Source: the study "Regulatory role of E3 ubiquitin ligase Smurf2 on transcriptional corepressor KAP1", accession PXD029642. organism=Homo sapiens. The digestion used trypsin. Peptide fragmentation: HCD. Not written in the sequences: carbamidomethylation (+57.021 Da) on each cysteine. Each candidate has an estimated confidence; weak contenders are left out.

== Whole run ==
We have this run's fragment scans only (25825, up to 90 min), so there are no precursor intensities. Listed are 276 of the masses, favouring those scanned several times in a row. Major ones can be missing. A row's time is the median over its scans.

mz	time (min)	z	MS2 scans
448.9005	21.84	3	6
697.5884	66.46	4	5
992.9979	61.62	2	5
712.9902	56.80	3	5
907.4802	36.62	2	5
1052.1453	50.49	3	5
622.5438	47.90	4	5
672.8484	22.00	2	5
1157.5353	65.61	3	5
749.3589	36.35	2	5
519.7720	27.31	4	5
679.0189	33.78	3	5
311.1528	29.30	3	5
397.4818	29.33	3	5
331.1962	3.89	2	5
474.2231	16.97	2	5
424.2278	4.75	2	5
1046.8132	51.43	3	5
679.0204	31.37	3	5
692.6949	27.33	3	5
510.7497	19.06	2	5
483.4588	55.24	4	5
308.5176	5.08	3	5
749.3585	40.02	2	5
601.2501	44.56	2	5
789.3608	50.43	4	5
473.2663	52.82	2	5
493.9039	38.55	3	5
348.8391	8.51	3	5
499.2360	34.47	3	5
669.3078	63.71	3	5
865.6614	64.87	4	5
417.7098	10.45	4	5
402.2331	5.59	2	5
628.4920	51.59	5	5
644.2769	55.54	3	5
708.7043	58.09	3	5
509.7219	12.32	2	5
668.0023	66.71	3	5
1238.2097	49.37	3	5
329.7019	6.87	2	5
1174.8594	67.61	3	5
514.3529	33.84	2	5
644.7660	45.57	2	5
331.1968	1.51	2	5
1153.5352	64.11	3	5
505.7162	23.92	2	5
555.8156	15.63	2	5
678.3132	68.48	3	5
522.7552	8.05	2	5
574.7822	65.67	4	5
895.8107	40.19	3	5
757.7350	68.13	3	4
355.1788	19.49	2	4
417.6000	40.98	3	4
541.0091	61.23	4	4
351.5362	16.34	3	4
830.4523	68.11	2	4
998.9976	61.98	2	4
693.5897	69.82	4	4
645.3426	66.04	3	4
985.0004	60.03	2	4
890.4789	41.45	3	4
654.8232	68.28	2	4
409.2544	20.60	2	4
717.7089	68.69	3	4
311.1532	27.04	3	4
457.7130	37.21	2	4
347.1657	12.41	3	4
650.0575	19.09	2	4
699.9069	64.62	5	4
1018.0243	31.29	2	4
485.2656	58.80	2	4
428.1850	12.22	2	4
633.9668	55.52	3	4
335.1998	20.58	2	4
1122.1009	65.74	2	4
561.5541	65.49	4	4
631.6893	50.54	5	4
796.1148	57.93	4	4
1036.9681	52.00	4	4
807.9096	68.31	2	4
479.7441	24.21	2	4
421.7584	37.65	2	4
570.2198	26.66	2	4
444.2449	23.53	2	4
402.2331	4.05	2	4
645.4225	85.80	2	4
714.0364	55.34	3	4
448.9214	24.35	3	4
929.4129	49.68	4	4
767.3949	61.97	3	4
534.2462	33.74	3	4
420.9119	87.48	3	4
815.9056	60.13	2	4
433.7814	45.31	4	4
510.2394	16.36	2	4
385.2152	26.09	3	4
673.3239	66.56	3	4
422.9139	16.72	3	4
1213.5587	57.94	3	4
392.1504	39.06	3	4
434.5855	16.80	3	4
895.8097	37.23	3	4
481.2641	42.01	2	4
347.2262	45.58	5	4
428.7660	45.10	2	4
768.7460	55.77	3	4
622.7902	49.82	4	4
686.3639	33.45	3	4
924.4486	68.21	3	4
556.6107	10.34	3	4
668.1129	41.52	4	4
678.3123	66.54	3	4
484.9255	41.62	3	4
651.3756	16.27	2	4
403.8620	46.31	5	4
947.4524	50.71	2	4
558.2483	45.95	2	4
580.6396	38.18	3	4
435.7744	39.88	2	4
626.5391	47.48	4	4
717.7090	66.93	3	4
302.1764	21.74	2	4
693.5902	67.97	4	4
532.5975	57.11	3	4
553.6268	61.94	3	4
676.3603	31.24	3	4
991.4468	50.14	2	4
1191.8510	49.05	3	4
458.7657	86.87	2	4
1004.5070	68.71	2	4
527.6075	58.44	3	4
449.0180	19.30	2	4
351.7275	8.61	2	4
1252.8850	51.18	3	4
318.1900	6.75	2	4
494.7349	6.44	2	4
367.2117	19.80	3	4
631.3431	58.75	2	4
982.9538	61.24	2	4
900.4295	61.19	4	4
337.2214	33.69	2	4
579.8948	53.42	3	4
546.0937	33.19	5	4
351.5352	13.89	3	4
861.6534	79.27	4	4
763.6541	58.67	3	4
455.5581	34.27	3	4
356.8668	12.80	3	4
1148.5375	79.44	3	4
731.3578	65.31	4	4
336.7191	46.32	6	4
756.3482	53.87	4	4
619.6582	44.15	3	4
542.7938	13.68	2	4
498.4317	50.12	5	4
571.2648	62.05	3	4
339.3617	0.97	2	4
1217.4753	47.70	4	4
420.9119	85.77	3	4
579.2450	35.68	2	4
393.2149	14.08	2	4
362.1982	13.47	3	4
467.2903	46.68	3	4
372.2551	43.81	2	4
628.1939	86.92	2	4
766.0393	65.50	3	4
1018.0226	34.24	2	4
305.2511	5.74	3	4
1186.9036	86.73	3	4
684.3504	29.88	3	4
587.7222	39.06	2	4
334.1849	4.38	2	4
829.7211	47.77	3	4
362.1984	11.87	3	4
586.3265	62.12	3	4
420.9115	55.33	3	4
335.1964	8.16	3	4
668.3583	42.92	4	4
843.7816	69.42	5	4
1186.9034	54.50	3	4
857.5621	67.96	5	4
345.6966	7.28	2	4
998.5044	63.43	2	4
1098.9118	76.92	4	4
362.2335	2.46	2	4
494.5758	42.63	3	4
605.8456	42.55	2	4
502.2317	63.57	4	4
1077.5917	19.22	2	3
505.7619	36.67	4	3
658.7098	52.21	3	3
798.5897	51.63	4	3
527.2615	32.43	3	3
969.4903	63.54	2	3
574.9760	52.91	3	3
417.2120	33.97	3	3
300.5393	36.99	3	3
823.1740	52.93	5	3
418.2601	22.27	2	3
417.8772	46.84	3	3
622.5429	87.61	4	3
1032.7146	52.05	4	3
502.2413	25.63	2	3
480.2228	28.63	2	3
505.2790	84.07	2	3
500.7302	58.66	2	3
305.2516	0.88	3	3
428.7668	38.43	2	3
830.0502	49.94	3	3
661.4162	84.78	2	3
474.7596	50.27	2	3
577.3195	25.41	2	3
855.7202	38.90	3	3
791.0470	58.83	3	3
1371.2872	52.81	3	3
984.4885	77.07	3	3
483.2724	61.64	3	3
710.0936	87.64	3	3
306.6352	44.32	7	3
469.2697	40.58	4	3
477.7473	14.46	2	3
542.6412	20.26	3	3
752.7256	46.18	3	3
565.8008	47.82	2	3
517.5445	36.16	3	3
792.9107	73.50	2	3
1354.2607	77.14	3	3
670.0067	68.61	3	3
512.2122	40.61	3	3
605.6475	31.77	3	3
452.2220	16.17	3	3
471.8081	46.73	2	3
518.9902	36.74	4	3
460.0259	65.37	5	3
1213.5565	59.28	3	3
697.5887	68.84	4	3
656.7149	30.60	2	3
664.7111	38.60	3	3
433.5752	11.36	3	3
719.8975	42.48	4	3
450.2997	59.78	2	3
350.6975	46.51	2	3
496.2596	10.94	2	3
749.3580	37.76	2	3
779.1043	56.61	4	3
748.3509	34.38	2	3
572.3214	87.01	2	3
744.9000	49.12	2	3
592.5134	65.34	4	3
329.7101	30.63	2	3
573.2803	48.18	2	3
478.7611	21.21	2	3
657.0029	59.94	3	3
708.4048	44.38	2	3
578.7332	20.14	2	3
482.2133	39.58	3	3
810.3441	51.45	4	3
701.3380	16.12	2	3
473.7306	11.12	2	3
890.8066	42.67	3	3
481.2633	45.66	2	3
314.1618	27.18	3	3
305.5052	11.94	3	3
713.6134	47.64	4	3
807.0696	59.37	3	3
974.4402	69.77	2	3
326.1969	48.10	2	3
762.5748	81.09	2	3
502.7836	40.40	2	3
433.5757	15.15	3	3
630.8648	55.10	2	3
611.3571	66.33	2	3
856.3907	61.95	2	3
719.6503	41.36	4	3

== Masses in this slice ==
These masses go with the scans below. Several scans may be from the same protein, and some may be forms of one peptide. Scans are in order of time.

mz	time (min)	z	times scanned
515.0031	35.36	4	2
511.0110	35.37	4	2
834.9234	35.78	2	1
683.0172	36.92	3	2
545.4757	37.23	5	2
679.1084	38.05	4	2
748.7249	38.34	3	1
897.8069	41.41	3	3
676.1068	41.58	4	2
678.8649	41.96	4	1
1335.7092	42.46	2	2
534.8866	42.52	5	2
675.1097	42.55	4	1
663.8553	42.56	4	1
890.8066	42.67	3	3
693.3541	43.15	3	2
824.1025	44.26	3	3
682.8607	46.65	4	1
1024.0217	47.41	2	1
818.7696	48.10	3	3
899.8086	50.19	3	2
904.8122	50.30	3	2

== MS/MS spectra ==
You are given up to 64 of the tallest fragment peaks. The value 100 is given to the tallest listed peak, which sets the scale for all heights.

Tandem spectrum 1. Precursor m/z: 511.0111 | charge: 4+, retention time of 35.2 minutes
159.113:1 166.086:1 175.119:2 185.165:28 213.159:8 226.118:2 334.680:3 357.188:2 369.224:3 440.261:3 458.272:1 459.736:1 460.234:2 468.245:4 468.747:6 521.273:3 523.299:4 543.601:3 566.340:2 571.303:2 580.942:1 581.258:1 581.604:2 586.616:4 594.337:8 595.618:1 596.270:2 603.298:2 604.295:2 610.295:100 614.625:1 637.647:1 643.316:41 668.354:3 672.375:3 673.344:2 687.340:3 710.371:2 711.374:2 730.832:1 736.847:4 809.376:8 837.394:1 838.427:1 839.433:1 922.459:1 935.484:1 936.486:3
Sequence: unassigned

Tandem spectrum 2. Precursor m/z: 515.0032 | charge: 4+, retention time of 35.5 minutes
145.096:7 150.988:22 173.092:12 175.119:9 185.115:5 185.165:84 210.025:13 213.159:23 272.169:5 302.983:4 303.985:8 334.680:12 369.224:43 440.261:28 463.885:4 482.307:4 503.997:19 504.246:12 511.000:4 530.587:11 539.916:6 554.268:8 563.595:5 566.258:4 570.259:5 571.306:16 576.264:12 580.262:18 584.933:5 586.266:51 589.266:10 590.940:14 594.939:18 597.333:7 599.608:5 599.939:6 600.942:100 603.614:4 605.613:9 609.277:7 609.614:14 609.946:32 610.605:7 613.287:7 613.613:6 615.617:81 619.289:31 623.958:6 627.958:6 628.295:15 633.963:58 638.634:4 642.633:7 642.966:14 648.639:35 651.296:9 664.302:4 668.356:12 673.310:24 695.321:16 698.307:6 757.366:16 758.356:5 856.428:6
Sequence: IVAERPGTNSTGPAPMAPPR, carrying a calcium ion in place of two protons (+37.947 Da) at an undetermined site
Confidence in the match: uncertain
Source protein: Transcription intermediary factor 1-beta (TRIM28, Q13263), if the peptide is right
Assignments:
| m/z | ion |
|---|---|
| 175.119 | y(1) |
| 272.169 | y(2) |
| 369.224 | y(3) |
| 185.115 | y(3)²⁺ |
| 440.261 | y(4) |
| 571.306 | y(5) |
| 668.356 | y(6) |
| 334.680 | y(6)²⁺ |
| 615.617 | y(18)³⁺ |
| 648.639 | y(19)³⁺ |
| 213.159 | b(2) |
| 695.321 | b(14)²⁺ |
| 651.296 | b(13)-NH3²⁺ |
| 185.165 | a(2) |

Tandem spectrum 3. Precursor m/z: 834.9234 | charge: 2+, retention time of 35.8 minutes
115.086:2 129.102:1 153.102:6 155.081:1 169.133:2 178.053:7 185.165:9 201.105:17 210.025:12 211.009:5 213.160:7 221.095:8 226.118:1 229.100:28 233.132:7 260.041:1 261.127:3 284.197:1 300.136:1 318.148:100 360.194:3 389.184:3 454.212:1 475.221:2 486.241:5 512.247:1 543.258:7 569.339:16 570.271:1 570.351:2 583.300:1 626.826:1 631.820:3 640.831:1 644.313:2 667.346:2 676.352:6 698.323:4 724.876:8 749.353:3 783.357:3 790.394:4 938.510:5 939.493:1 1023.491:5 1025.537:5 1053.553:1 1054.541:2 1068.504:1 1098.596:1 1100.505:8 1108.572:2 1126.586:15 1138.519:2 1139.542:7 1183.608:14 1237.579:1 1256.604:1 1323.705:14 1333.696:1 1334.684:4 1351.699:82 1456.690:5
Sequence: IVAERPGTNSTGPAPMA
Confidence in the match: secure
Source protein: Transcription intermediary factor 1-beta (TRIM28, Q13263)
Assignments:
| m/z | ion |
|---|---|
| 221.095 | y(2) |
| 318.148 | y(3) |
| 389.184 | y(4) |
| 486.241 | y(5) |
| 543.258 | y(6) |
| 644.313 | y(7) |
| 1100.505 | y(12) |
| 1256.604 | y(13) |
| 1456.690 | y(15) |
| 213.160 | b(2) |
| 284.197 | b(3) |
| 569.339 | b(5) |
| 938.510 | b(9) |
| 1025.537 | b(10) |
| 1126.586 | b(11) |
| 1183.608 | b(12) |
| 640.831 | b(13)²⁺ |
| 1351.699 | b(14) |
| 676.352 | b(14)²⁺ |
| 724.876 | b(15)²⁺ |
| 790.394 | b(16)²⁺ |
| 300.136 | y(3)-H2O |
| 1108.572 | b(11)-H2O |
| 583.300 | b(12)-H2O²⁺ |
| 631.820 | b(13)-H2O²⁺ |
| 1333.696 | b(14)-H2O |
| 1334.684 | b(14)-NH3 |
| 667.346 | b(14)-H2O²⁺ |
| 185.165 | a(2) |
| 1098.596 | a(11) |
| 1323.705 | a(14) |
| 155.081 | internal PG |
| 201.105 | internal PM-CO |
| 226.118 | internal GPA |
| 229.100 | internal PM |

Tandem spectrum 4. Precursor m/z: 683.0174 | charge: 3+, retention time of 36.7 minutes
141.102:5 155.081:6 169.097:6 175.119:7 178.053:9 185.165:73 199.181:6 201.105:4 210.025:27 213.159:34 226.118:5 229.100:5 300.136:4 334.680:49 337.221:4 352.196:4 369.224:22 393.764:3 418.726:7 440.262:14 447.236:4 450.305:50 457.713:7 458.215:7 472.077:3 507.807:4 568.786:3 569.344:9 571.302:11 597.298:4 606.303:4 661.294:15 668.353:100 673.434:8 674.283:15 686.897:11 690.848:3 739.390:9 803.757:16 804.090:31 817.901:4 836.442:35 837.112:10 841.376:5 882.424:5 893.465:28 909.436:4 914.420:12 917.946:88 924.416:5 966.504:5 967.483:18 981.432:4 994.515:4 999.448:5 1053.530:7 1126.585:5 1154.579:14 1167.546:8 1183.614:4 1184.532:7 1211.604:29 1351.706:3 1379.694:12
Sequence: IVAERPGT(+27.99)NSTGPAPMAPPR
Confidence in the match: favoured
Alternative assignments: IVAERPGTNS(+27.99)TGPAPMAPPR - outside chance
Positional isomers that this scan does not fully resolve.
Source protein: Transcription intermediary factor 1-beta (TRIM28, Q13263)
Assignments, taking the likeliest candidate:
| m/z | ion |
|---|---|
| 175.119 | y(1) |
| 369.224 | y(3) |
| 440.262 | y(4) |
| 571.302 | y(5) |
| 668.353 | y(6) |
| 334.680 | y(6)²⁺ |
| 739.390 | y(7) |
| 836.442 | y(8) |
| 418.726 | y(8)²⁺ |
| 893.465 | y(9) |
| 447.236 | y(9)²⁺ |
| 994.515 | y(10) |
| 817.901 | y(16)²⁺ |
| 882.424 | y(17)²⁺ |
| 917.946 | y(18)²⁺ |
| 967.483 | y(19)²⁺ |
| 213.159 | b(2) |
| 569.344 | b(5) |
| 966.504 | b(9) |
| 1053.530 | b(10) |
| 1154.579 | b(11) |
| 1211.604 | b(12) |
| 606.303 | b(12)²⁺ |
| 1379.694 | b(14) |
| 352.196 | y(3)-NH3 |
| 909.436 | y(18)-NH3²⁺ |
| 568.786 | b(11)-H2O²⁺ |
| 597.298 | b(12)-H2O²⁺ |
| 185.165 | a(2) |
| 1126.585 | a(11) |
| 141.102 | internal PA-CO |
| 155.081 | internal PG |
| 169.097 | internal PA |
| 201.105 | internal PM-CO |
| 226.118 | internal GPA |
| 229.100 | internal PM |
| 300.136 | internal APM |

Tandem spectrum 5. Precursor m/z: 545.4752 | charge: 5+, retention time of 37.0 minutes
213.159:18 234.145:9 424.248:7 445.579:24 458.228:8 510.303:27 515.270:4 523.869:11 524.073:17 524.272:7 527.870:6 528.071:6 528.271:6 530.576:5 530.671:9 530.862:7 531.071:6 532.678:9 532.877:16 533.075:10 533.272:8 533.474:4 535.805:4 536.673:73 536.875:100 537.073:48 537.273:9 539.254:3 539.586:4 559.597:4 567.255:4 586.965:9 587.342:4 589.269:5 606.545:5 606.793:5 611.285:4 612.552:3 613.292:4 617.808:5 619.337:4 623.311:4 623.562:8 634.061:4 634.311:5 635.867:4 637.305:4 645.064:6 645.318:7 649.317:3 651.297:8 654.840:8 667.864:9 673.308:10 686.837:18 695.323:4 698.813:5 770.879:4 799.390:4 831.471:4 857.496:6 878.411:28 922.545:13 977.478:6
Sequence: unassigned

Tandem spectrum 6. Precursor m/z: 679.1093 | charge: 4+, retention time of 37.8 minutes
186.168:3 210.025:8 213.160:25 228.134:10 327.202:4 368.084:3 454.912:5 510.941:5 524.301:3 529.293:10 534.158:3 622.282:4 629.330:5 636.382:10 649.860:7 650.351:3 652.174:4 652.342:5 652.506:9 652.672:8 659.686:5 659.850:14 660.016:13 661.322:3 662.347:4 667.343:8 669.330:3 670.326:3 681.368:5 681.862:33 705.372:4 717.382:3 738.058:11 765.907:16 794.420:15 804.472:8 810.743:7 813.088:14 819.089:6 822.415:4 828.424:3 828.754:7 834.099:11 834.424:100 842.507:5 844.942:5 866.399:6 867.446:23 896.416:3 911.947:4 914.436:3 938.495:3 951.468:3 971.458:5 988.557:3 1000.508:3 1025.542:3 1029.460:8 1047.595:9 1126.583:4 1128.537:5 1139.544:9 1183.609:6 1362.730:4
Sequence: IVAERPGTNSTGPAPM(+15.99)APPRAPGPLS(+27.99)K
Confidence in the match: outside chance
Source protein: Transcription intermediary factor 1-beta (TRIM28, Q13263), if the peptide is right
Assignments:
| m/z | ion |
|---|---|
| 529.293 | y(5) |
| 1047.595 | y(10) |
| 524.301 | y(10)²⁺ |
| 1362.730 | y(13) |
| 681.862 | y(13)²⁺ |
| 454.912 | y(13)³⁺ |
| 717.382 | y(14)²⁺ |
| 765.907 | y(15)²⁺ |
| 510.941 | y(15)³⁺ |
| 794.420 | y(16)²⁺ |
| 844.942 | y(17)²⁺ |
| 810.743 | y(24)³⁺ |
| 834.424 | y(25)³⁺ |
| 867.446 | y(26)³⁺ |
| 213.160 | b(2) |
| 1025.542 | b(10) |
| 1126.583 | b(11) |
| 1183.609 | b(12) |
| 649.860 | y(13)-CH4SO²⁺ |
| 667.343 | b(14)-H2O²⁺ |
| 1000.508 | b(20)-NH3²⁺ |

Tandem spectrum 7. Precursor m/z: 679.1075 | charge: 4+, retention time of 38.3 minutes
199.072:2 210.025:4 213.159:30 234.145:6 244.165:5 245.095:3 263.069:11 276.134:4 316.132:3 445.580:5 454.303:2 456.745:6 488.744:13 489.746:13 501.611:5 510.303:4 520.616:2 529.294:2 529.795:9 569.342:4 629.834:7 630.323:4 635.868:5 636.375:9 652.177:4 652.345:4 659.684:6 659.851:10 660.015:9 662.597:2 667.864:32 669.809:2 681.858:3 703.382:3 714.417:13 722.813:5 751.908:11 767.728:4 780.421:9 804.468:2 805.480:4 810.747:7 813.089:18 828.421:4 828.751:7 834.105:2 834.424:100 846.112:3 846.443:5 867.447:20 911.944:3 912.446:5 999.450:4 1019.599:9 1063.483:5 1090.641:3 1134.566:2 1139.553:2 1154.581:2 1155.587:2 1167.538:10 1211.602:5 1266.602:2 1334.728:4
Sequence: IVAERPGTNS(+27.99)TGPAPM(+15.99)APPRAPGPLSK
Confidence in the match: outside chance
Alternative assignments: IVAERPGT(+27.99)NSTGPAPM(+15.99)APPRAPGPLSK - outside chance; IVAERPGTNST(+27.99)GPAPM(+15.99)APPRAPGPLSK - outside chance
Positional isomers that this scan does not fully resolve.
Source protein: Transcription intermediary factor 1-beta (TRIM28, Q13263), if the peptide is right
Assignments, taking the likeliest candidate:
| m/z | ion |
|---|---|
| 234.145 | y(2) |
| 1019.599 | y(10) |
| 510.303 | y(10)²⁺ |
| 1090.641 | y(11) |
| 1334.728 | y(13) |
| 667.864 | y(13)²⁺ |
| 445.580 | y(13)³⁺ |
| 703.382 | y(14)²⁺ |
| 751.908 | y(15)²⁺ |
| 501.611 | y(15)³⁺ |
| 780.421 | y(16)²⁺ |
| 520.616 | y(16)³⁺ |
| 767.728 | y(23)³⁺ |
| 810.747 | y(24)³⁺ |
| 834.424 | y(25)³⁺ |
| 867.447 | y(26)³⁺ |
| 213.159 | b(2) |
| 569.342 | b(5) |
| 1154.581 | b(11) |
| 1211.602 | b(12) |
| 635.868 | y(13)-CH4SO²⁺ |
| 245.095 | internal PM(+15.99) |
| 316.132 | internal APM(+15.99) |
| 1155.587 | b(11) M+1 |

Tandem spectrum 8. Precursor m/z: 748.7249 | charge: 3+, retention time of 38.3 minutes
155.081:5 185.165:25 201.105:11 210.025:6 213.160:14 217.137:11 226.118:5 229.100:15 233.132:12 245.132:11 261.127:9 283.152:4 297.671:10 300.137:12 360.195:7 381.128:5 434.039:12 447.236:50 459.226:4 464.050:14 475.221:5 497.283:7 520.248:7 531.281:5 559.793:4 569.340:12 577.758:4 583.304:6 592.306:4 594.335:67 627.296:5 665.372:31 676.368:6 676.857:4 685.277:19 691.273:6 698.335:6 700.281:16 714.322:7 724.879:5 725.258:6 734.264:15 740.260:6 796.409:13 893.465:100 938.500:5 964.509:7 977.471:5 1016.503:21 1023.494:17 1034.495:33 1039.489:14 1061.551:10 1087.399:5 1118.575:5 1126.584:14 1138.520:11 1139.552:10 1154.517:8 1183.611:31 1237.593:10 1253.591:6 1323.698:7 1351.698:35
Against scan 3, the neutral mass is about 575.32 Da heavier. The peaks in common include scan 3's b(2), b(5), b(9), b(11), b(12), b(14) and b(15)²⁺. Shifted by that mass: scan 3's y(2) to 796.409 (y(8) here), y(3) to 893.465 (y(9) here), y(4) to 964.509 (y(10) here), y(5) to 1061.551 (y(11) here), y(6) to 1118.575 (y(12) here).
Sequence: IVAERPGTNSTGPAPMAPPRAPG
Confidence in the match: secure
Source protein: Transcription intermediary factor 1-beta (TRIM28, Q13263)
Assignments:
| m/z | ion |
|---|---|
| 497.283 | y(5) |
| 594.335 | y(6) |
| 297.671 | y(6)²⁺ |
| 665.372 | y(7) |
| 796.409 | y(8) |
| 893.465 | y(9) |
| 447.236 | y(9)²⁺ |
| 964.509 | y(10) |
| 1061.551 | y(11) |
| 531.281 | y(11)²⁺ |
| 1118.575 | y(12) |
| 559.793 | y(12)²⁺ |
| 1016.503 | y(21)²⁺ |
| 213.160 | b(2) |
| 569.340 | b(5) |
| 938.500 | b(9) |
| 1126.584 | b(11) |
| 1183.611 | b(12) |
| 592.306 | b(12)²⁺ |
| 1351.698 | b(14) |
| 724.879 | b(15)²⁺ |
| 155.081 | y(2)-H2O |
| 226.118 | y(3)-H2O |
| 583.304 | b(12)-H2O²⁺ |
| 185.165 | a(2) |
| 1323.698 | a(14) |
| 201.105 | internal PM-CO |
| 229.100 | internal PM |
| 300.137 | internal APM |

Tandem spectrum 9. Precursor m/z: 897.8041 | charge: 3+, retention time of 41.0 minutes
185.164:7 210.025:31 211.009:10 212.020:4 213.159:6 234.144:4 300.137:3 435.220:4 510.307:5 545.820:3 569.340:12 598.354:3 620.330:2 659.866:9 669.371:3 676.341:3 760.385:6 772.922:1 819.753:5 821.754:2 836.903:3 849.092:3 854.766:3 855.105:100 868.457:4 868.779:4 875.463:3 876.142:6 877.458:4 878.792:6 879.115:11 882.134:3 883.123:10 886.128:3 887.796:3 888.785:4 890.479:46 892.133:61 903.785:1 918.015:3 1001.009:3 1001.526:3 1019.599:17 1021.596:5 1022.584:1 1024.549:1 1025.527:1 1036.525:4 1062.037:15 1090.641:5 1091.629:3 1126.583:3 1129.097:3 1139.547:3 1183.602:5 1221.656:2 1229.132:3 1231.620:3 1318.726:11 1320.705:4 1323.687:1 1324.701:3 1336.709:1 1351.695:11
Sequence: unassigned

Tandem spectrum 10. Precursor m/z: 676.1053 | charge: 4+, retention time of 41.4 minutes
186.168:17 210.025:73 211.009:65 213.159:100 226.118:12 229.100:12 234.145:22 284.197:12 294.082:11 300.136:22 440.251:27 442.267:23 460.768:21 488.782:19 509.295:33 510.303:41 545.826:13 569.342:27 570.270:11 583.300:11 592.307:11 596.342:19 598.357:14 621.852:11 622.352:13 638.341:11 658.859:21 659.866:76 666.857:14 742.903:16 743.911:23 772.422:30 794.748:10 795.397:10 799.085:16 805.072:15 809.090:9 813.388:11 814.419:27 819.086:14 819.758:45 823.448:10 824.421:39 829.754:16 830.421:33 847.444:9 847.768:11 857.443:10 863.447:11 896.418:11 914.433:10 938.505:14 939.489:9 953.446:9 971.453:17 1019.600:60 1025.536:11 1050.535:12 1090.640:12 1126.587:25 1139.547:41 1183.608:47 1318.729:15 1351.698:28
Sequence: not identified

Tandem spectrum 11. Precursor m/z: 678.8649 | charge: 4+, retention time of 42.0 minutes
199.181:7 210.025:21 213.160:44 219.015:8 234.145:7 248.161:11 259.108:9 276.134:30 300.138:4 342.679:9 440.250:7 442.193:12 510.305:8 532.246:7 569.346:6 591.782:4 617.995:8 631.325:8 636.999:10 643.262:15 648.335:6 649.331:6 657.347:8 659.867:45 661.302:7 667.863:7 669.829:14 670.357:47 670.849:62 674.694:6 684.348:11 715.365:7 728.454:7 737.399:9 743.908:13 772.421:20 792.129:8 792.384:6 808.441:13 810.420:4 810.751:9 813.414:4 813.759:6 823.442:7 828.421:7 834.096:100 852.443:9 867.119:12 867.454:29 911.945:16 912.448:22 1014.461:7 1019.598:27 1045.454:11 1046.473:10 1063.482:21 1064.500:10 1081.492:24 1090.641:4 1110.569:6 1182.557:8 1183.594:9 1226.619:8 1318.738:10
Sequence: none found

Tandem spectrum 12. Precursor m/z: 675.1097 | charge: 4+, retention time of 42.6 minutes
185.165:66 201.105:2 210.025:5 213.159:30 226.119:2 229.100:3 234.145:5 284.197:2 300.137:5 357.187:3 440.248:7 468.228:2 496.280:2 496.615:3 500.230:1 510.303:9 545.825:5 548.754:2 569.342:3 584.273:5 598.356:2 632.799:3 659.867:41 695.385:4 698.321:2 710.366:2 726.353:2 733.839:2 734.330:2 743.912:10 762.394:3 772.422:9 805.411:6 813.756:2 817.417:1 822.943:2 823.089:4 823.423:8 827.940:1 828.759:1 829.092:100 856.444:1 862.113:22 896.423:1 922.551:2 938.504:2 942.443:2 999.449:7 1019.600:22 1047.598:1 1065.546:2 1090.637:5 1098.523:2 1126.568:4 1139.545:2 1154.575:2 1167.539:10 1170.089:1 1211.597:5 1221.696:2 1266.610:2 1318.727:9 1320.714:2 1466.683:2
Against scan 8, this peptide measures about 453.26 Da heavier. Recurring here: that scan's b(2), b(5) and b(9).
Sequence: IVAERPGTNS(+27.99)TGPAPMAPPRAPGPLSK
Confidence in the match: favoured
Alternative assignments: IVAERPGTNST(+27.99)GPAPMAPPRAPGPLSK - outside chance
Positional isomers that this scan does not fully resolve.
Source protein: Transcription intermediary factor 1-beta (TRIM28, Q13263)
Assignments, taking the likeliest candidate:
| m/z | ion |
|---|---|
| 234.145 | y(2) |
| 598.356 | y(6) |
| 922.551 | y(9) |
| 1019.600 | y(10) |
| 510.303 | y(10)²⁺ |
| 1090.637 | y(11) |
| 545.825 | y(11)²⁺ |
| 1318.727 | y(13) |
| 659.867 | y(13)²⁺ |
| 440.248 | y(13)³⁺ |
| 695.385 | y(14)²⁺ |
| 743.912 | y(15)²⁺ |
| 496.280 | y(15)³⁺ |
| 772.422 | y(16)²⁺ |
| 822.943 | y(17)²⁺ |
| 710.366 | y(22)³⁺ |
| 762.394 | y(23)³⁺ |
| 805.411 | y(24)³⁺ |
| 829.092 | y(25)³⁺ |
| 862.113 | y(26)³⁺ |
| 213.159 | b(2) |
| 284.197 | b(3) |
| 569.342 | b(5) |
| 938.504 | b(9) |
| 1154.575 | b(11) |
| 1211.597 | b(12) |
| 185.165 | a(2) |
| 201.105 | internal PM-CO |
| 226.119 | internal GPA |
| 229.100 | internal PM |
| 300.137 | internal APM |
| 357.187 | internal AER |
| 468.228 | internal PAPMA |
| 496.615 | y(15)³⁺ M+1 |

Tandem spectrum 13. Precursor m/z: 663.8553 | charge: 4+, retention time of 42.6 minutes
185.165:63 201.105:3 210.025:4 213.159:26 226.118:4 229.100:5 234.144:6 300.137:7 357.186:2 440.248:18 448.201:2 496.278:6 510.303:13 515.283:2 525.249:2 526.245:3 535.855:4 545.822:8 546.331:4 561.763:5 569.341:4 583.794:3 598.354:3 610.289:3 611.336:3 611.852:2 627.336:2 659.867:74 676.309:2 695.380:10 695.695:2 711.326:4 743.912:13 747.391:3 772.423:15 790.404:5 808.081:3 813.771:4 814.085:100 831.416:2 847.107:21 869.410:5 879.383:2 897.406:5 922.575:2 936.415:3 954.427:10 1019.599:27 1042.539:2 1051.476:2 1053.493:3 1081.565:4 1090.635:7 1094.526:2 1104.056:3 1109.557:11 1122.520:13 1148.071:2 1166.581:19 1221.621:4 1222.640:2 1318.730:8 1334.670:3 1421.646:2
Sequence: IVAERPGTN(-17.03)STGPAPMAPPRAPGPLSK
Confidence in the match: favoured
Source protein: Transcription intermediary factor 1-beta (TRIM28, Q13263), if the peptide is right
Assignments:
| m/z | ion |
|---|---|
| 234.144 | y(2) |
| 598.354 | y(6) |
| 1019.599 | y(10) |
| 510.303 | y(10)²⁺ |
| 1090.635 | y(11) |
| 545.822 | y(11)²⁺ |
| 611.336 | y(12)²⁺ |
| 1318.730 | y(13) |
| 659.867 | y(13)²⁺ |
| 440.248 | y(13)³⁺ |
| 695.380 | y(14)²⁺ |
| 743.912 | y(15)²⁺ |
| 496.278 | y(15)³⁺ |
| 772.423 | y(16)²⁺ |
| 515.283 | y(16)³⁺ |
| 1042.539 | y(22)²⁺ |
| 747.391 | y(23)³⁺ |
| 790.404 | y(24)³⁺ |
| 814.085 | y(25)³⁺ |
| 847.107 | y(26)³⁺ |
| 213.159 | b(2) |
| 569.341 | b(5) |
| 1109.557 | b(11) |
| 1166.581 | b(12) |
| 583.794 | b(12)²⁺ |
| 1334.670 | b(14) |
| 185.165 | a(2) |
| 1081.565 | a(11) |
| 201.105 | internal PM-CO |
| 226.118 | internal GPA |
| 229.100 | internal PM |
| 300.137 | internal APM |
| 357.186 | internal AER |

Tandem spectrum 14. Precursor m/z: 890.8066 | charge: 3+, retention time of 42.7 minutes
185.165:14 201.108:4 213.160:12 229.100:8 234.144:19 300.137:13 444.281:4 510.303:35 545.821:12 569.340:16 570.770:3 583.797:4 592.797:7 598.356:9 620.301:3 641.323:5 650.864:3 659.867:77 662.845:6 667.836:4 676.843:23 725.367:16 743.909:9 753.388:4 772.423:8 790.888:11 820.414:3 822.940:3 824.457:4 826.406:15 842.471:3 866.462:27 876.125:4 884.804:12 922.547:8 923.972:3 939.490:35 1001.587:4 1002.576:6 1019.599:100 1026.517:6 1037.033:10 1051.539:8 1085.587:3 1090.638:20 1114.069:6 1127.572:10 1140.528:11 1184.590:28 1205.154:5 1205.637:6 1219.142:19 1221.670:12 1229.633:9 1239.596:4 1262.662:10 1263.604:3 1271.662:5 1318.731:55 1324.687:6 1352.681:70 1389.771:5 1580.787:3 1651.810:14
Against scan 8, the neutral mass is about 426.25 Da heavier. Recurring here: scan 8's b(2) and b(5). Shifted by that mass, divided by the ion's charge: scan 8's y(21)²⁺ to 1229.633 (y(25)²⁺ here).
Sequence: IVAERPGTN(+0.98)STGPAPMAPPRAPGPLSK
Confidence in the match: secure
Source protein: Transcription intermediary factor 1-beta (TRIM28, Q13263)
Assignments:
| m/z | ion |
|---|---|
| 234.144 | y(2) |
| 444.281 | y(4) |
| 598.356 | y(6) |
| 922.547 | y(9) |
| 1019.599 | y(10) |
| 510.303 | y(10)²⁺ |
| 1090.638 | y(11) |
| 545.821 | y(11)²⁺ |
| 1221.670 | y(12) |
| 1318.731 | y(13) |
| 659.867 | y(13)²⁺ |
| 1389.771 | y(14) |
| 743.909 | y(15)²⁺ |
| 772.423 | y(16)²⁺ |
| 822.940 | y(17)²⁺ |
| 866.462 | y(18)²⁺ |
| 923.972 | y(19)²⁺ |
| 1051.539 | y(22)²⁺ |
| 1229.633 | y(25)²⁺ |
| 213.160 | b(2) |
| 569.340 | b(5) |
| 824.457 | b(8) |
| 939.490 | b(9) |
| 1026.517 | b(10) |
| 1127.572 | b(11) |
| 1184.590 | b(12) |
| 592.797 | b(12)²⁺ |
| 641.323 | b(13)²⁺ |
| 1352.681 | b(14) |
| 676.843 | b(14)²⁺ |
| 725.367 | b(15)²⁺ |
| 1580.787 | b(16) |
| 790.888 | b(16)²⁺ |
| 1651.810 | b(17) |
| 826.406 | b(17)²⁺ |
| 1037.033 | b(21)²⁺ |
| 1114.069 | b(23)²⁺ |
| 1219.142 | b(25)²⁺ |
| 1262.662 | b(26)²⁺ |
| 1001.587 | y(10)-H2O |
| 1002.576 | y(10)-NH3 |
| 650.864 | y(13)-H2O²⁺ |
| 583.797 | b(12)-H2O²⁺ |
| 667.836 | b(14)-H2O²⁺ |
| 185.165 | a(2) |
| 1324.687 | a(14) |
| 884.804 | p-H2O³⁺ |
| 229.100 | internal PM |
| 300.137 | internal APM |

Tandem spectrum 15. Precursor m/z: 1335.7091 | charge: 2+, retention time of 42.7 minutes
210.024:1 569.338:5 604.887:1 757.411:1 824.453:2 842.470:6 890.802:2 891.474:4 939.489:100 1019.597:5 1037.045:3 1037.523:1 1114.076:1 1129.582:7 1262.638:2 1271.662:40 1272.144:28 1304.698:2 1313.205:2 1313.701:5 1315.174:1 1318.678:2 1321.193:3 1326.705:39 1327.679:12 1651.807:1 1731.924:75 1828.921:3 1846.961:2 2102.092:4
The same neutral mass as scan 14, at another charge and at about the same time. The peaks in common include scan 14's b(5), b(8), b(9), b(17), b(21)²⁺, b(23)²⁺, b(26)²⁺ and y(10).
Sequence: IVAERPGTN(+0.98)STGPAPMAPPRAPGPLSK
Confidence in the match: probable
Source protein: Transcription intermediary factor 1-beta (TRIM28, Q13263)
Assignments:
| m/z | ion |
|---|---|
| 1019.597 | y(10) |
| 1731.924 | y(18) |
| 1846.961 | y(19) |
| 2102.092 | y(22) |
| 1129.582 | y(23)²⁺ |
| 569.338 | b(5) |
| 824.453 | b(8) |
| 939.489 | b(9) |
| 1651.807 | b(17) |
| 1037.045 | b(21)²⁺ |
| 1114.076 | b(23)²⁺ |
| 1262.638 | b(26)²⁺ |
| 1828.921 | b(19)-NH3 |
| 1326.705 | p-H2O²⁺ |

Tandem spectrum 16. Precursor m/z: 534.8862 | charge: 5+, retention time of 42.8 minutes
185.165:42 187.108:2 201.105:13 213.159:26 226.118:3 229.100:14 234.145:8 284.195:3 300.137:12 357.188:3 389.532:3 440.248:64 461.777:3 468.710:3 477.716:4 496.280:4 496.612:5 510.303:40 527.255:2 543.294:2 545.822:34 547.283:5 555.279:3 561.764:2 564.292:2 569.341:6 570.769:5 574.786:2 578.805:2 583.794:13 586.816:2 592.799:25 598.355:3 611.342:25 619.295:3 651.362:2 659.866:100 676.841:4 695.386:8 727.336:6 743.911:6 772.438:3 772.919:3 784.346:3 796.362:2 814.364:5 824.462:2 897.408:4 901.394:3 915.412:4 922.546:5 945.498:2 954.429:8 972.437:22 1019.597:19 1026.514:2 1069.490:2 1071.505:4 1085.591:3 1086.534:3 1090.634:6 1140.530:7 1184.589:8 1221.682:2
Same neutral mass as scan 14, at another charge and at about the same time. Recurring here: that scan's y(9), y(10), y(10)²⁺, y(11), y(11)²⁺, y(12), y(13)²⁺ and y(15)²⁺.
Sequence: IVAERPGTN(+0.98)STGPAPMAPPRAPGPLSK
Confidence in the match: probable
Source protein: Transcription intermediary factor 1-beta (TRIM28, Q13263)
Assignments:
| m/z | ion |
|---|---|
| 234.145 | y(2) |
| 598.355 | y(6) |
| 922.546 | y(9) |
| 461.777 | y(9)²⁺ |
| 1019.597 | y(10) |
| 510.303 | y(10)²⁺ |
| 1090.634 | y(11) |
| 545.822 | y(11)²⁺ |
| 1221.682 | y(12) |
| 611.342 | y(12)²⁺ |
| 659.866 | y(13)²⁺ |
| 440.248 | y(13)³⁺ |
| 695.386 | y(14)²⁺ |
| 743.911 | y(15)²⁺ |
| 496.280 | y(15)³⁺ |
| 213.159 | b(2) |
| 284.195 | b(3) |
| 569.341 | b(5) |
| 824.462 | b(8) |
| 1026.514 | b(10) |
| 564.292 | b(11)²⁺ |
| 1184.589 | b(12) |
| 592.799 | b(12)²⁺ |
| 676.841 | b(14)²⁺ |
| 555.279 | b(11)-H2O²⁺ |
| 583.794 | b(12)-H2O²⁺ |
| 185.165 | a(2) |
| 201.105 | internal PM-CO |
| 226.118 | internal GPA |
| 229.100 | internal PM |
| 300.137 | internal APM |
| 357.188 | internal AER |
| 496.612 | y(15)³⁺ M+1 |

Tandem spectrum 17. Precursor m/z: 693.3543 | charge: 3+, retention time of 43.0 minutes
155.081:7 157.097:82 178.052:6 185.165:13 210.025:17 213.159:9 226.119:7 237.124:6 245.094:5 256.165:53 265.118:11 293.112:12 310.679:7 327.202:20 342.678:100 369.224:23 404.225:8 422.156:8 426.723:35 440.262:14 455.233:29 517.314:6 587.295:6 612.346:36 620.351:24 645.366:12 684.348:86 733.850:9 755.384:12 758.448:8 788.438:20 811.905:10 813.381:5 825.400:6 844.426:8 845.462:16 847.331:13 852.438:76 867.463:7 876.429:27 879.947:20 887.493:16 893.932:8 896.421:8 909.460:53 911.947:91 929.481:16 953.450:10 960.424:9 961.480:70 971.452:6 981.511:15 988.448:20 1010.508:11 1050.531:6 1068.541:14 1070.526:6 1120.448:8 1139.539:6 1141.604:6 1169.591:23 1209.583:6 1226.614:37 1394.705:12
Sequence: (+43.01)-IVAERPGTNSTGPAPM(+15.99)APPR
Confidence in the match: probable
Source protein: Transcription intermediary factor 1-beta (TRIM28, Q13263)
Assignments:
| m/z | ion |
|---|---|
| 369.224 | y(3) |
| 440.262 | y(4) |
| 587.295 | y(5) |
| 684.348 | y(6) |
| 342.678 | y(6)²⁺ |
| 755.384 | y(7) |
| 852.438 | y(8) |
| 426.723 | y(8)²⁺ |
| 909.460 | y(9) |
| 455.233 | y(9)²⁺ |
| 1010.508 | y(10) |
| 733.850 | y(15)²⁺ |
| 811.905 | y(16)²⁺ |
| 876.429 | y(17)²⁺ |
| 911.947 | y(18)²⁺ |
| 961.480 | y(19)²⁺ |
| 157.097 | b(1) |
| 256.165 | b(2) |
| 327.202 | b(3) |
| 612.346 | b(5) |
| 867.463 | b(8) |
| 981.511 | b(9) |
| 1068.541 | b(10) |
| 1169.591 | b(11) |
| 1226.614 | b(12) |
| 1394.705 | b(14) |
| 620.351 | y(6)-CH4SO |
| 310.679 | y(6)-CH4SO²⁺ |
| 788.438 | y(8)-CH4SO |
| 845.462 | y(9)-CH4SO |
| 844.426 | y(17)-CH4SO²⁺ |
| 879.947 | y(18)-CH4SO²⁺ |
| 929.481 | y(19)-CH4SO²⁺ |
| 1050.531 | b(10)-H2O |
| 1209.583 | b(12)-NH3 |
| 155.081 | internal PG |
| 226.119 | internal GPA |
| 245.094 | internal PM(+15.99) |

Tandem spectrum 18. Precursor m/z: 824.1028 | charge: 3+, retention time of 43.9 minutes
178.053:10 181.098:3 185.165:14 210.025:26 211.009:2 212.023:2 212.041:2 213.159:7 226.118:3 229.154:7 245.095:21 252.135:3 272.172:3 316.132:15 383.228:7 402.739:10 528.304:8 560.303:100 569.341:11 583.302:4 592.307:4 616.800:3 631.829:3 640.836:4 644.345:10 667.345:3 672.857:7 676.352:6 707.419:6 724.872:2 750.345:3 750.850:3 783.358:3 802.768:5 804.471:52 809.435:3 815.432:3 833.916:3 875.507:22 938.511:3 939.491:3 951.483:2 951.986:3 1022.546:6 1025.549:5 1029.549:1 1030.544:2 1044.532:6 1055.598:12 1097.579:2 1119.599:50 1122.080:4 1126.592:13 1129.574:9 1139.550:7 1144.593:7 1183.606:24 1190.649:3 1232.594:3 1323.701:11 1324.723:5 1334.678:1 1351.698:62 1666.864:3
Compared with scan 8, the neutral mass is about 226.13 Da heavier. Recurring here: that scan's b(2), b(5), b(9), b(11), b(12), b(12)²⁺, b(14) and b(15)²⁺. Moved by the same mass, divided by the ion's charge: that scan's y(8) to 1022.546 (y(10) here), y(9) to 1119.599 (y(11) here), y(9)²⁺ to 560.303 (y(11)²⁺ here), y(10) to 1190.649 (y(12) here), y(11)²⁺ to 644.345 (y(13)²⁺ here).
Sequence: IVAERPGTNSTGPAPM(+15.99)APPRAPGPL
Confidence in the match: secure
Source protein: Transcription intermediary factor 1-beta (TRIM28, Q13263)
Assignments:
| m/z | ion |
|---|---|
| 229.154 | y(2) |
| 383.228 | y(4) |
| 707.419 | y(7) |
| 804.471 | y(8) |
| 402.739 | y(8)²⁺ |
| 875.507 | y(9) |
| 1022.546 | y(10) |
| 1119.599 | y(11) |
| 560.303 | y(11)²⁺ |
| 1190.649 | y(12) |
| 644.345 | y(13)²⁺ |
| 672.857 | y(14)²⁺ |
| 951.483 | y(20)²⁺ |
| 1129.574 | y(23)²⁺ |
| 213.159 | b(2) |
| 569.341 | b(5) |
| 938.511 | b(9) |
| 1025.549 | b(10) |
| 1126.592 | b(11) |
| 1183.606 | b(12) |
| 592.307 | b(12)²⁺ |
| 640.836 | b(13)²⁺ |
| 1351.698 | b(14) |
| 676.352 | b(14)²⁺ |
| 724.872 | b(15)²⁺ |
| 833.916 | b(17)²⁺ |
| 1044.532 | b(21)²⁺ |
| 1055.598 | y(11)-CH4SO |
| 528.304 | y(11)-CH4SO²⁺ |
| 1097.579 | y(23)-CH4SO²⁺ |
| 583.302 | b(12)-H2O²⁺ |
| 631.829 | b(13)-H2O²⁺ |
| 1334.678 | b(14)-NH3 |
| 667.345 | b(14)-H2O²⁺ |
| 185.165 | a(2) |
| 1323.701 | a(14) |
| 802.768 | p-CH4SO³⁺ |
| 226.118 | internal GPA |
| 245.095 | internal PM(+15.99) |
| 252.135 | internal PGP |
| 316.132 | internal APM(+15.99) |
| 951.986 | y(20)²⁺ M+1 |

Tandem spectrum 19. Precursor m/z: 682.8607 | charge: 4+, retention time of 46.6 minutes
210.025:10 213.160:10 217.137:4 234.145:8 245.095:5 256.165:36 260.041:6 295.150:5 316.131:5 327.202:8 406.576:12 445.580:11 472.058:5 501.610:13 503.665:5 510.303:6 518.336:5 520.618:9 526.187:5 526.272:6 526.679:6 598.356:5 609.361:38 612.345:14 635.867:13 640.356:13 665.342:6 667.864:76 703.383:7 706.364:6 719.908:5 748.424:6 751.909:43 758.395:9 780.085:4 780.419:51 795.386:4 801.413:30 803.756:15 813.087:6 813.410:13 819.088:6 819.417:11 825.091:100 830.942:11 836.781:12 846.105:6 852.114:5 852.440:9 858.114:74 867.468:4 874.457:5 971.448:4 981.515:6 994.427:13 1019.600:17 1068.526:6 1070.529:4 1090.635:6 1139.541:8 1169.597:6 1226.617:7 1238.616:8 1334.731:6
Against scan 17, the neutral mass is about 650.37 Da heavier. Shared peaks include scan 17's b(2), b(3), b(5), b(8), b(9), b(11) and b(12). Moved by the same mass, divided by the ion's charge: that scan's y(3) to 1019.600 (y(10) here), y(4) to 1090.635 (y(11) here), y(6) to 1334.731 (y(13) here), y(6)²⁺ to 667.864 (y(13)²⁺ here), y(8)²⁺ to 751.909 (y(15)²⁺ here).
Sequence: (+43.01)-IVAERPGTNSTGPAPM(+15.99)APPRAPGPLSK
Confidence in the match: uncertain
Source protein: Transcription intermediary factor 1-beta (TRIM28, Q13263), if the peptide is right
Assignments:
| m/z | ion |
|---|---|
| 234.145 | y(2) |
| 598.356 | y(6) |
| 1019.600 | y(10) |
| 510.303 | y(10)²⁺ |
| 1090.635 | y(11) |
| 1334.731 | y(13) |
| 667.864 | y(13)²⁺ |
| 445.580 | y(13)³⁺ |
| 703.383 | y(14)²⁺ |
| 751.909 | y(15)²⁺ |
| 501.610 | y(15)³⁺ |
| 780.419 | y(16)²⁺ |
| 520.618 | y(16)³⁺ |
| 830.942 | y(17)²⁺ |
| 874.457 | y(18)²⁺ |
| 706.364 | y(22)³⁺ |
| 758.395 | y(23)³⁺ |
| 801.413 | y(24)³⁺ |
| 825.091 | y(25)³⁺ |
| 858.114 | y(26)³⁺ |
| 256.165 | b(2) |
| 327.202 | b(3) |
| 612.345 | b(5) |
| 867.468 | b(8) |
| 981.515 | b(9) |
| 1169.597 | b(11) |
| 1226.617 | b(12) |
| 635.867 | y(13)-CH4SO²⁺ |
| 719.908 | y(15)-CH4SO²⁺ |
| 748.424 | y(16)-CH4SO²⁺ |
| 245.095 | internal PM(+15.99) |
| 316.131 | internal APM(+15.99) |

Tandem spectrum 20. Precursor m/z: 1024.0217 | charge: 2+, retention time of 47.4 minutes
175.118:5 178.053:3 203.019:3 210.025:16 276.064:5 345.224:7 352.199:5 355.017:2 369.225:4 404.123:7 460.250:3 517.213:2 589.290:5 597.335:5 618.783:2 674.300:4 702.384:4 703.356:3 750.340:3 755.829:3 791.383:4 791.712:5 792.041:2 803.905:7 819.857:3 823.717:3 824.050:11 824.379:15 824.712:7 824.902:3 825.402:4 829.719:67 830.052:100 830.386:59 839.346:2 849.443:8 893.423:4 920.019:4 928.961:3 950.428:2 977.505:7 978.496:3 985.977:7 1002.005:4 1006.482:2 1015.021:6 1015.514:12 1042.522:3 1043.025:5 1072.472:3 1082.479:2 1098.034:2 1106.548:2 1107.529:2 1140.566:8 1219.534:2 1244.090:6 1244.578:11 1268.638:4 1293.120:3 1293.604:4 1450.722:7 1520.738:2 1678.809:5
Sequence: (+27.99)-IVAERPGTNSTGPAPMAPPR
Confidence in the match: outside chance
Source protein: Transcription intermediary factor 1-beta (TRIM28, Q13263), if the peptide is right
Assignments:
| m/z | ion |
|---|---|
| 175.118 | y(1) |
| 369.225 | y(3) |
| 1450.722 | y(15) |
| 803.905 | y(16)²⁺ |
| 597.335 | b(5) |
| 1678.809 | b(17) |
| 352.199 | y(3)-NH3 |
| 977.505 | y(10)-NH3 |
| 589.290 | y(12)-H2O²⁺ |
| 1015.021 | p-H2O²⁺ |
| 1015.514 | p-NH3²⁺ |

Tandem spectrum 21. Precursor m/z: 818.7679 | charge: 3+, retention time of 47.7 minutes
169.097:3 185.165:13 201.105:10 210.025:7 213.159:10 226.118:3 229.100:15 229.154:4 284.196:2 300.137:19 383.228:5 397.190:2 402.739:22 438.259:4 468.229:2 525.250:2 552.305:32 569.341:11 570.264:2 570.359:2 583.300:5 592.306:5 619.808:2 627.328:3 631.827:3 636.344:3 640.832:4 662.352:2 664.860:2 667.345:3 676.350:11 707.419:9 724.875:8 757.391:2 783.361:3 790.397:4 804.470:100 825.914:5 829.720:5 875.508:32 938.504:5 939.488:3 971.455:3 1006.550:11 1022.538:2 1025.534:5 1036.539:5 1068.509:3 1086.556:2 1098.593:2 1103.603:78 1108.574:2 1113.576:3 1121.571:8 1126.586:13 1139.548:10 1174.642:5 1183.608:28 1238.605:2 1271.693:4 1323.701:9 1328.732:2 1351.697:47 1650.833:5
Compared with scan 18, the neutral mass is about 16.00 Da lighter. Recurring here: that scan's b(14)²⁺, b(15)²⁺, y(2), y(4), y(7), y(8), y(8)²⁺ and y(9). Shifted by that mass, divided by the ion's charge: that scan's b(17)²⁺ to 825.914, b(21)²⁺ to 1036.539, y(10) to 1006.550, y(11) to 1103.603, y(11)²⁺ to 552.305.
Sequence: IVAERPGTNSTGPAPMAPPRAPGPL
Confidence in the match: secure
Source protein: Transcription intermediary factor 1-beta (TRIM28, Q13263)
Assignments:
| m/z | ion |
|---|---|
| 229.154 | y(2) |
| 383.228 | y(4) |
| 707.419 | y(7) |
| 804.470 | y(8) |
| 402.739 | y(8)²⁺ |
| 875.508 | y(9) |
| 438.259 | y(9)²⁺ |
| 1006.550 | y(10) |
| 1103.603 | y(11) |
| 552.305 | y(11)²⁺ |
| 1174.642 | y(12) |
| 1271.693 | y(13) |
| 636.344 | y(13)²⁺ |
| 664.860 | y(14)²⁺ |
| 1121.571 | y(23)²⁺ |
| 213.159 | b(2) |
| 284.196 | b(3) |
| 569.341 | b(5) |
| 938.504 | b(9) |
| 1025.534 | b(10) |
| 1126.586 | b(11) |
| 1183.608 | b(12) |
| 592.306 | b(12)²⁺ |
| 640.832 | b(13)²⁺ |
| 1351.697 | b(14) |
| 676.350 | b(14)²⁺ |
| 724.875 | b(15)²⁺ |
| 790.397 | b(16)²⁺ |
| 1650.833 | b(17) |
| 825.914 | b(17)²⁺ |
| 1036.539 | b(21)²⁺ |
| 1113.576 | b(23)²⁺ |
| 1108.574 | b(11)-H2O |
| 583.300 | b(12)-H2O²⁺ |
| 631.827 | b(13)-H2O²⁺ |
| 667.345 | b(14)-H2O²⁺ |
| 185.165 | a(2) |
| 1098.593 | a(11) |
| 1323.701 | a(14) |
| 169.097 | internal PA |
| 201.105 | internal PM-CO |
| 226.118 | internal GPA |
| 229.100 | internal PM |
| 300.137 | internal APM |
| 397.190 | internal PAPM |
| 468.229 | internal PAPMA |

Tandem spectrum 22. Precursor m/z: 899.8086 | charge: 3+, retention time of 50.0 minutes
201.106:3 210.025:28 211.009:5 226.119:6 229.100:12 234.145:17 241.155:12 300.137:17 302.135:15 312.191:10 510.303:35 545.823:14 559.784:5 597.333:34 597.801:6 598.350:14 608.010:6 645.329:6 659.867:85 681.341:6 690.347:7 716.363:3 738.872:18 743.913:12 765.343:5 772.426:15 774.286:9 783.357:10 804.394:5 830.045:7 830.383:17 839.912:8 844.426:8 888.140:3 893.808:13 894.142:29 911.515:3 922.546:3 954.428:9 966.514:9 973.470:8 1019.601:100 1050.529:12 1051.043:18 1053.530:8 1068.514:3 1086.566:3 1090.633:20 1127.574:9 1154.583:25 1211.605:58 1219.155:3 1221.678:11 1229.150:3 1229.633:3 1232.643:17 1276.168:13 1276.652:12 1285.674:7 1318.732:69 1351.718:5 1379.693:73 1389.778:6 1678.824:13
Against scan 15, the neutral mass is about 27.00 Da heavier. Recurring here: that scan's y(10). Moved by the same mass, divided by the ion's charge: that scan's b(17) to 1678.824, b(21)²⁺ to 1050.529, b(23)²⁺ to 1127.574.
Sequence: (+27.99)-IVAERPGTNSTGPAPMAPPRAPGPLSK
Confidence in the match: favoured
Source protein: Transcription intermediary factor 1-beta (TRIM28, Q13263), if the peptide is right
Assignments:
| m/z | ion |
|---|---|
| 234.145 | y(2) |
| 598.350 | y(6) |
| 922.546 | y(9) |
| 1019.601 | y(10) |
| 510.303 | y(10)²⁺ |
| 1090.633 | y(11) |
| 545.823 | y(11)²⁺ |
| 1221.678 | y(12) |
| 1318.732 | y(13) |
| 659.867 | y(13)²⁺ |
| 1389.778 | y(14) |
| 743.913 | y(15)²⁺ |
| 772.426 | y(16)²⁺ |
| 1051.043 | y(22)²⁺ |
| 1229.150 | y(25)²⁺ |
| 241.155 | b(2) |
| 312.191 | b(3) |
| 597.333 | b(5) |
| 966.514 | b(9) |
| 1053.530 | b(10) |
| 1154.583 | b(11) |
| 1211.605 | b(12) |
| 1379.693 | b(14) |
| 690.347 | b(14)²⁺ |
| 738.872 | b(15)²⁺ |
| 804.394 | b(16)²⁺ |
| 1678.824 | b(17) |
| 839.912 | b(17)²⁺ |
| 1050.529 | b(21)²⁺ |
| 1127.574 | b(23)²⁺ |
| 1232.643 | b(25)²⁺ |
| 1276.168 | b(26)²⁺ |
| 597.801 | b(12)-NH3²⁺ |
| 681.341 | b(14)-H2O²⁺ |
| 893.808 | p-H2O³⁺ |
| 894.142 | p-NH3³⁺ |
| 201.106 | internal PM-CO |
| 226.119 | internal GPA |
| 229.100 | internal PM |
| 300.137 | internal APM |

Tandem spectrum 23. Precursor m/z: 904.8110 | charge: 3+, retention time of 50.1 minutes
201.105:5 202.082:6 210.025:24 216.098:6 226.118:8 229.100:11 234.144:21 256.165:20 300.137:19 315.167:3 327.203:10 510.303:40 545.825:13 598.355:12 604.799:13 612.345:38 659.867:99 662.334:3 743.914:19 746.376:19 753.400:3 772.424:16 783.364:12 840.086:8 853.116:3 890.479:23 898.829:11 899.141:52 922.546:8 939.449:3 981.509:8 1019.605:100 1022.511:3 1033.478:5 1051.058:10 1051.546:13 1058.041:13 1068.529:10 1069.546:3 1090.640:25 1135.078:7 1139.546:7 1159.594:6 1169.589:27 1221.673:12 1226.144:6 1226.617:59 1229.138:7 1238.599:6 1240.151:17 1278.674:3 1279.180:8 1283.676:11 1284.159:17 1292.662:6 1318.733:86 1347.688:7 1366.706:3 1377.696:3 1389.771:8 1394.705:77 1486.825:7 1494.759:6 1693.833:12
Against scan 15, this peptide measures about 42.01 Da heavier. The peaks in common include scan 15's y(10). Moved by the same mass, divided by the ion's charge: that scan's b(9) to 981.509, b(17) to 1693.833, b(21)²⁺ to 1058.041, b(23)²⁺ to 1135.078.
Sequence: (+43.01)-IVAERPGTNSTGPAPMAPPRAPGPLSK
Confidence in the match: favoured
Source protein: Transcription intermediary factor 1-beta (TRIM28, Q13263), if the peptide is right
Assignments:
| m/z | ion |
|---|---|
| 234.144 | y(2) |
| 598.355 | y(6) |
| 922.546 | y(9) |
| 1019.605 | y(10) |
| 510.303 | y(10)²⁺ |
| 1090.640 | y(11) |
| 545.825 | y(11)²⁺ |
| 1221.673 | y(12) |
| 1318.733 | y(13) |
| 659.867 | y(13)²⁺ |
| 1389.771 | y(14) |
| 1486.825 | y(15) |
| 743.914 | y(15)²⁺ |
| 772.424 | y(16)²⁺ |
| 1051.058 | y(22)²⁺ |
| 1229.138 | y(25)²⁺ |
| 1278.674 | y(26)²⁺ |
| 256.165 | b(2) |
| 327.203 | b(3) |
| 612.345 | b(5) |
| 981.509 | b(9) |
| 1068.529 | b(10) |
| 1169.589 | b(11) |
| 1226.617 | b(12) |
| 662.334 | b(13)²⁺ |
| 1394.705 | b(14) |
| 746.376 | b(15)²⁺ |
| 1693.833 | b(17) |
| 1022.511 | b(20)²⁺ |
| 1058.041 | b(21)²⁺ |
| 1135.078 | b(23)²⁺ |
| 1240.151 | b(25)²⁺ |
| 1283.676 | b(26)²⁺ |
| 604.799 | b(12)-H2O²⁺ |
| 1377.696 | b(14)-NH3 |
| 1366.706 | a(14) |
| 899.141 | p-NH3³⁺ |
| 201.105 | internal PM-CO |
| 202.082 | internal NS |
| 216.098 | internal TN |
| 226.118 | internal GPA |
| 229.100 | internal PM |
| 300.137 | internal APM |
| 1279.180 | y(26)²⁺ M+1 |

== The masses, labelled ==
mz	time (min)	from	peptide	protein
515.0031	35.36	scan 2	IVAERPGTNSTGPAPMAPPR with a calcium ion in place of two protons (+37.947 Da) (unlocalised) (only a guess)	TRIM28, if the peptide is right
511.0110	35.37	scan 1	unassigned	-
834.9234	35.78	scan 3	IVAERPGTNSTGPAPMA	TRIM28
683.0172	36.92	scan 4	IVAERPGT(+27.99)NSTGPAPMAPPR (site uncertain)	TRIM28
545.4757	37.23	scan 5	unassigned	-
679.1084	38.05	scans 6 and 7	IVAERPGTNSTGPAPM(+15.99)APPRAPGPLS(+27.99)K (only a guess)	TRIM28, if the peptide is right
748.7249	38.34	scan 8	IVAERPGTNSTGPAPMAPPRAPG	TRIM28
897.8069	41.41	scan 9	unassigned	-
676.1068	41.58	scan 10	unassigned	-
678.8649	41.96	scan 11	unassigned	-
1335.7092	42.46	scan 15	IVAERPGTN(+0.98)STGPAPMAPPRAPGPLSK	TRIM28
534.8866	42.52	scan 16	IVAERPGTN(+0.98)STGPAPMAPPRAPGPLSK	TRIM28
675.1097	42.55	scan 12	IVAERPGTNS(+27.99)TGPAPMAPPRAPGPLSK (site uncertain)	TRIM28
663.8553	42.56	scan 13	IVAERPGTN(-17.03)STGPAPMAPPRAPGPLSK (uncertain)	TRIM28, if the peptide is right
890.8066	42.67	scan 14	IVAERPGTN(+0.98)STGPAPMAPPRAPGPLSK	TRIM28
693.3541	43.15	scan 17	(+43.01)-IVAERPGTNSTGPAPM(+15.99)APPR	TRIM28
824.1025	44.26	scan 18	IVAERPGTNSTGPAPM(+15.99)APPRAPGPL	TRIM28
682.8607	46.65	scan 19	(+43.01)-IVAERPGTNSTGPAPM(+15.99)APPRAPGPLSK (uncertain)	TRIM28, if the peptide is right
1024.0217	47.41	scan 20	(+27.99)-IVAERPGTNSTGPAPMAPPR (only a guess)	TRIM28, if the peptide is right
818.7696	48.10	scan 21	IVAERPGTNSTGPAPMAPPRAPGPL	TRIM28
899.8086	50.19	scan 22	(+27.99)-IVAERPGTNSTGPAPMAPPRAPGPLSK (uncertain)	TRIM28, if the peptide is right
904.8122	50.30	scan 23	(+43.01)-IVAERPGTNSTGPAPMAPPRAPGPLSK (uncertain)	TRIM28, if the peptide is right

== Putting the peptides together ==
- Scans 3, 4, 8, 12, 14, 15, 16, 17, 18 and 21: 5 peptides of Transcription intermediary factor 1-beta (TRIM28, Q13263). These scans cover residues 408-434 of its 835 residues. Scans 2, 6, 7, 13, 19, 20, 22 and 23 may belong here too.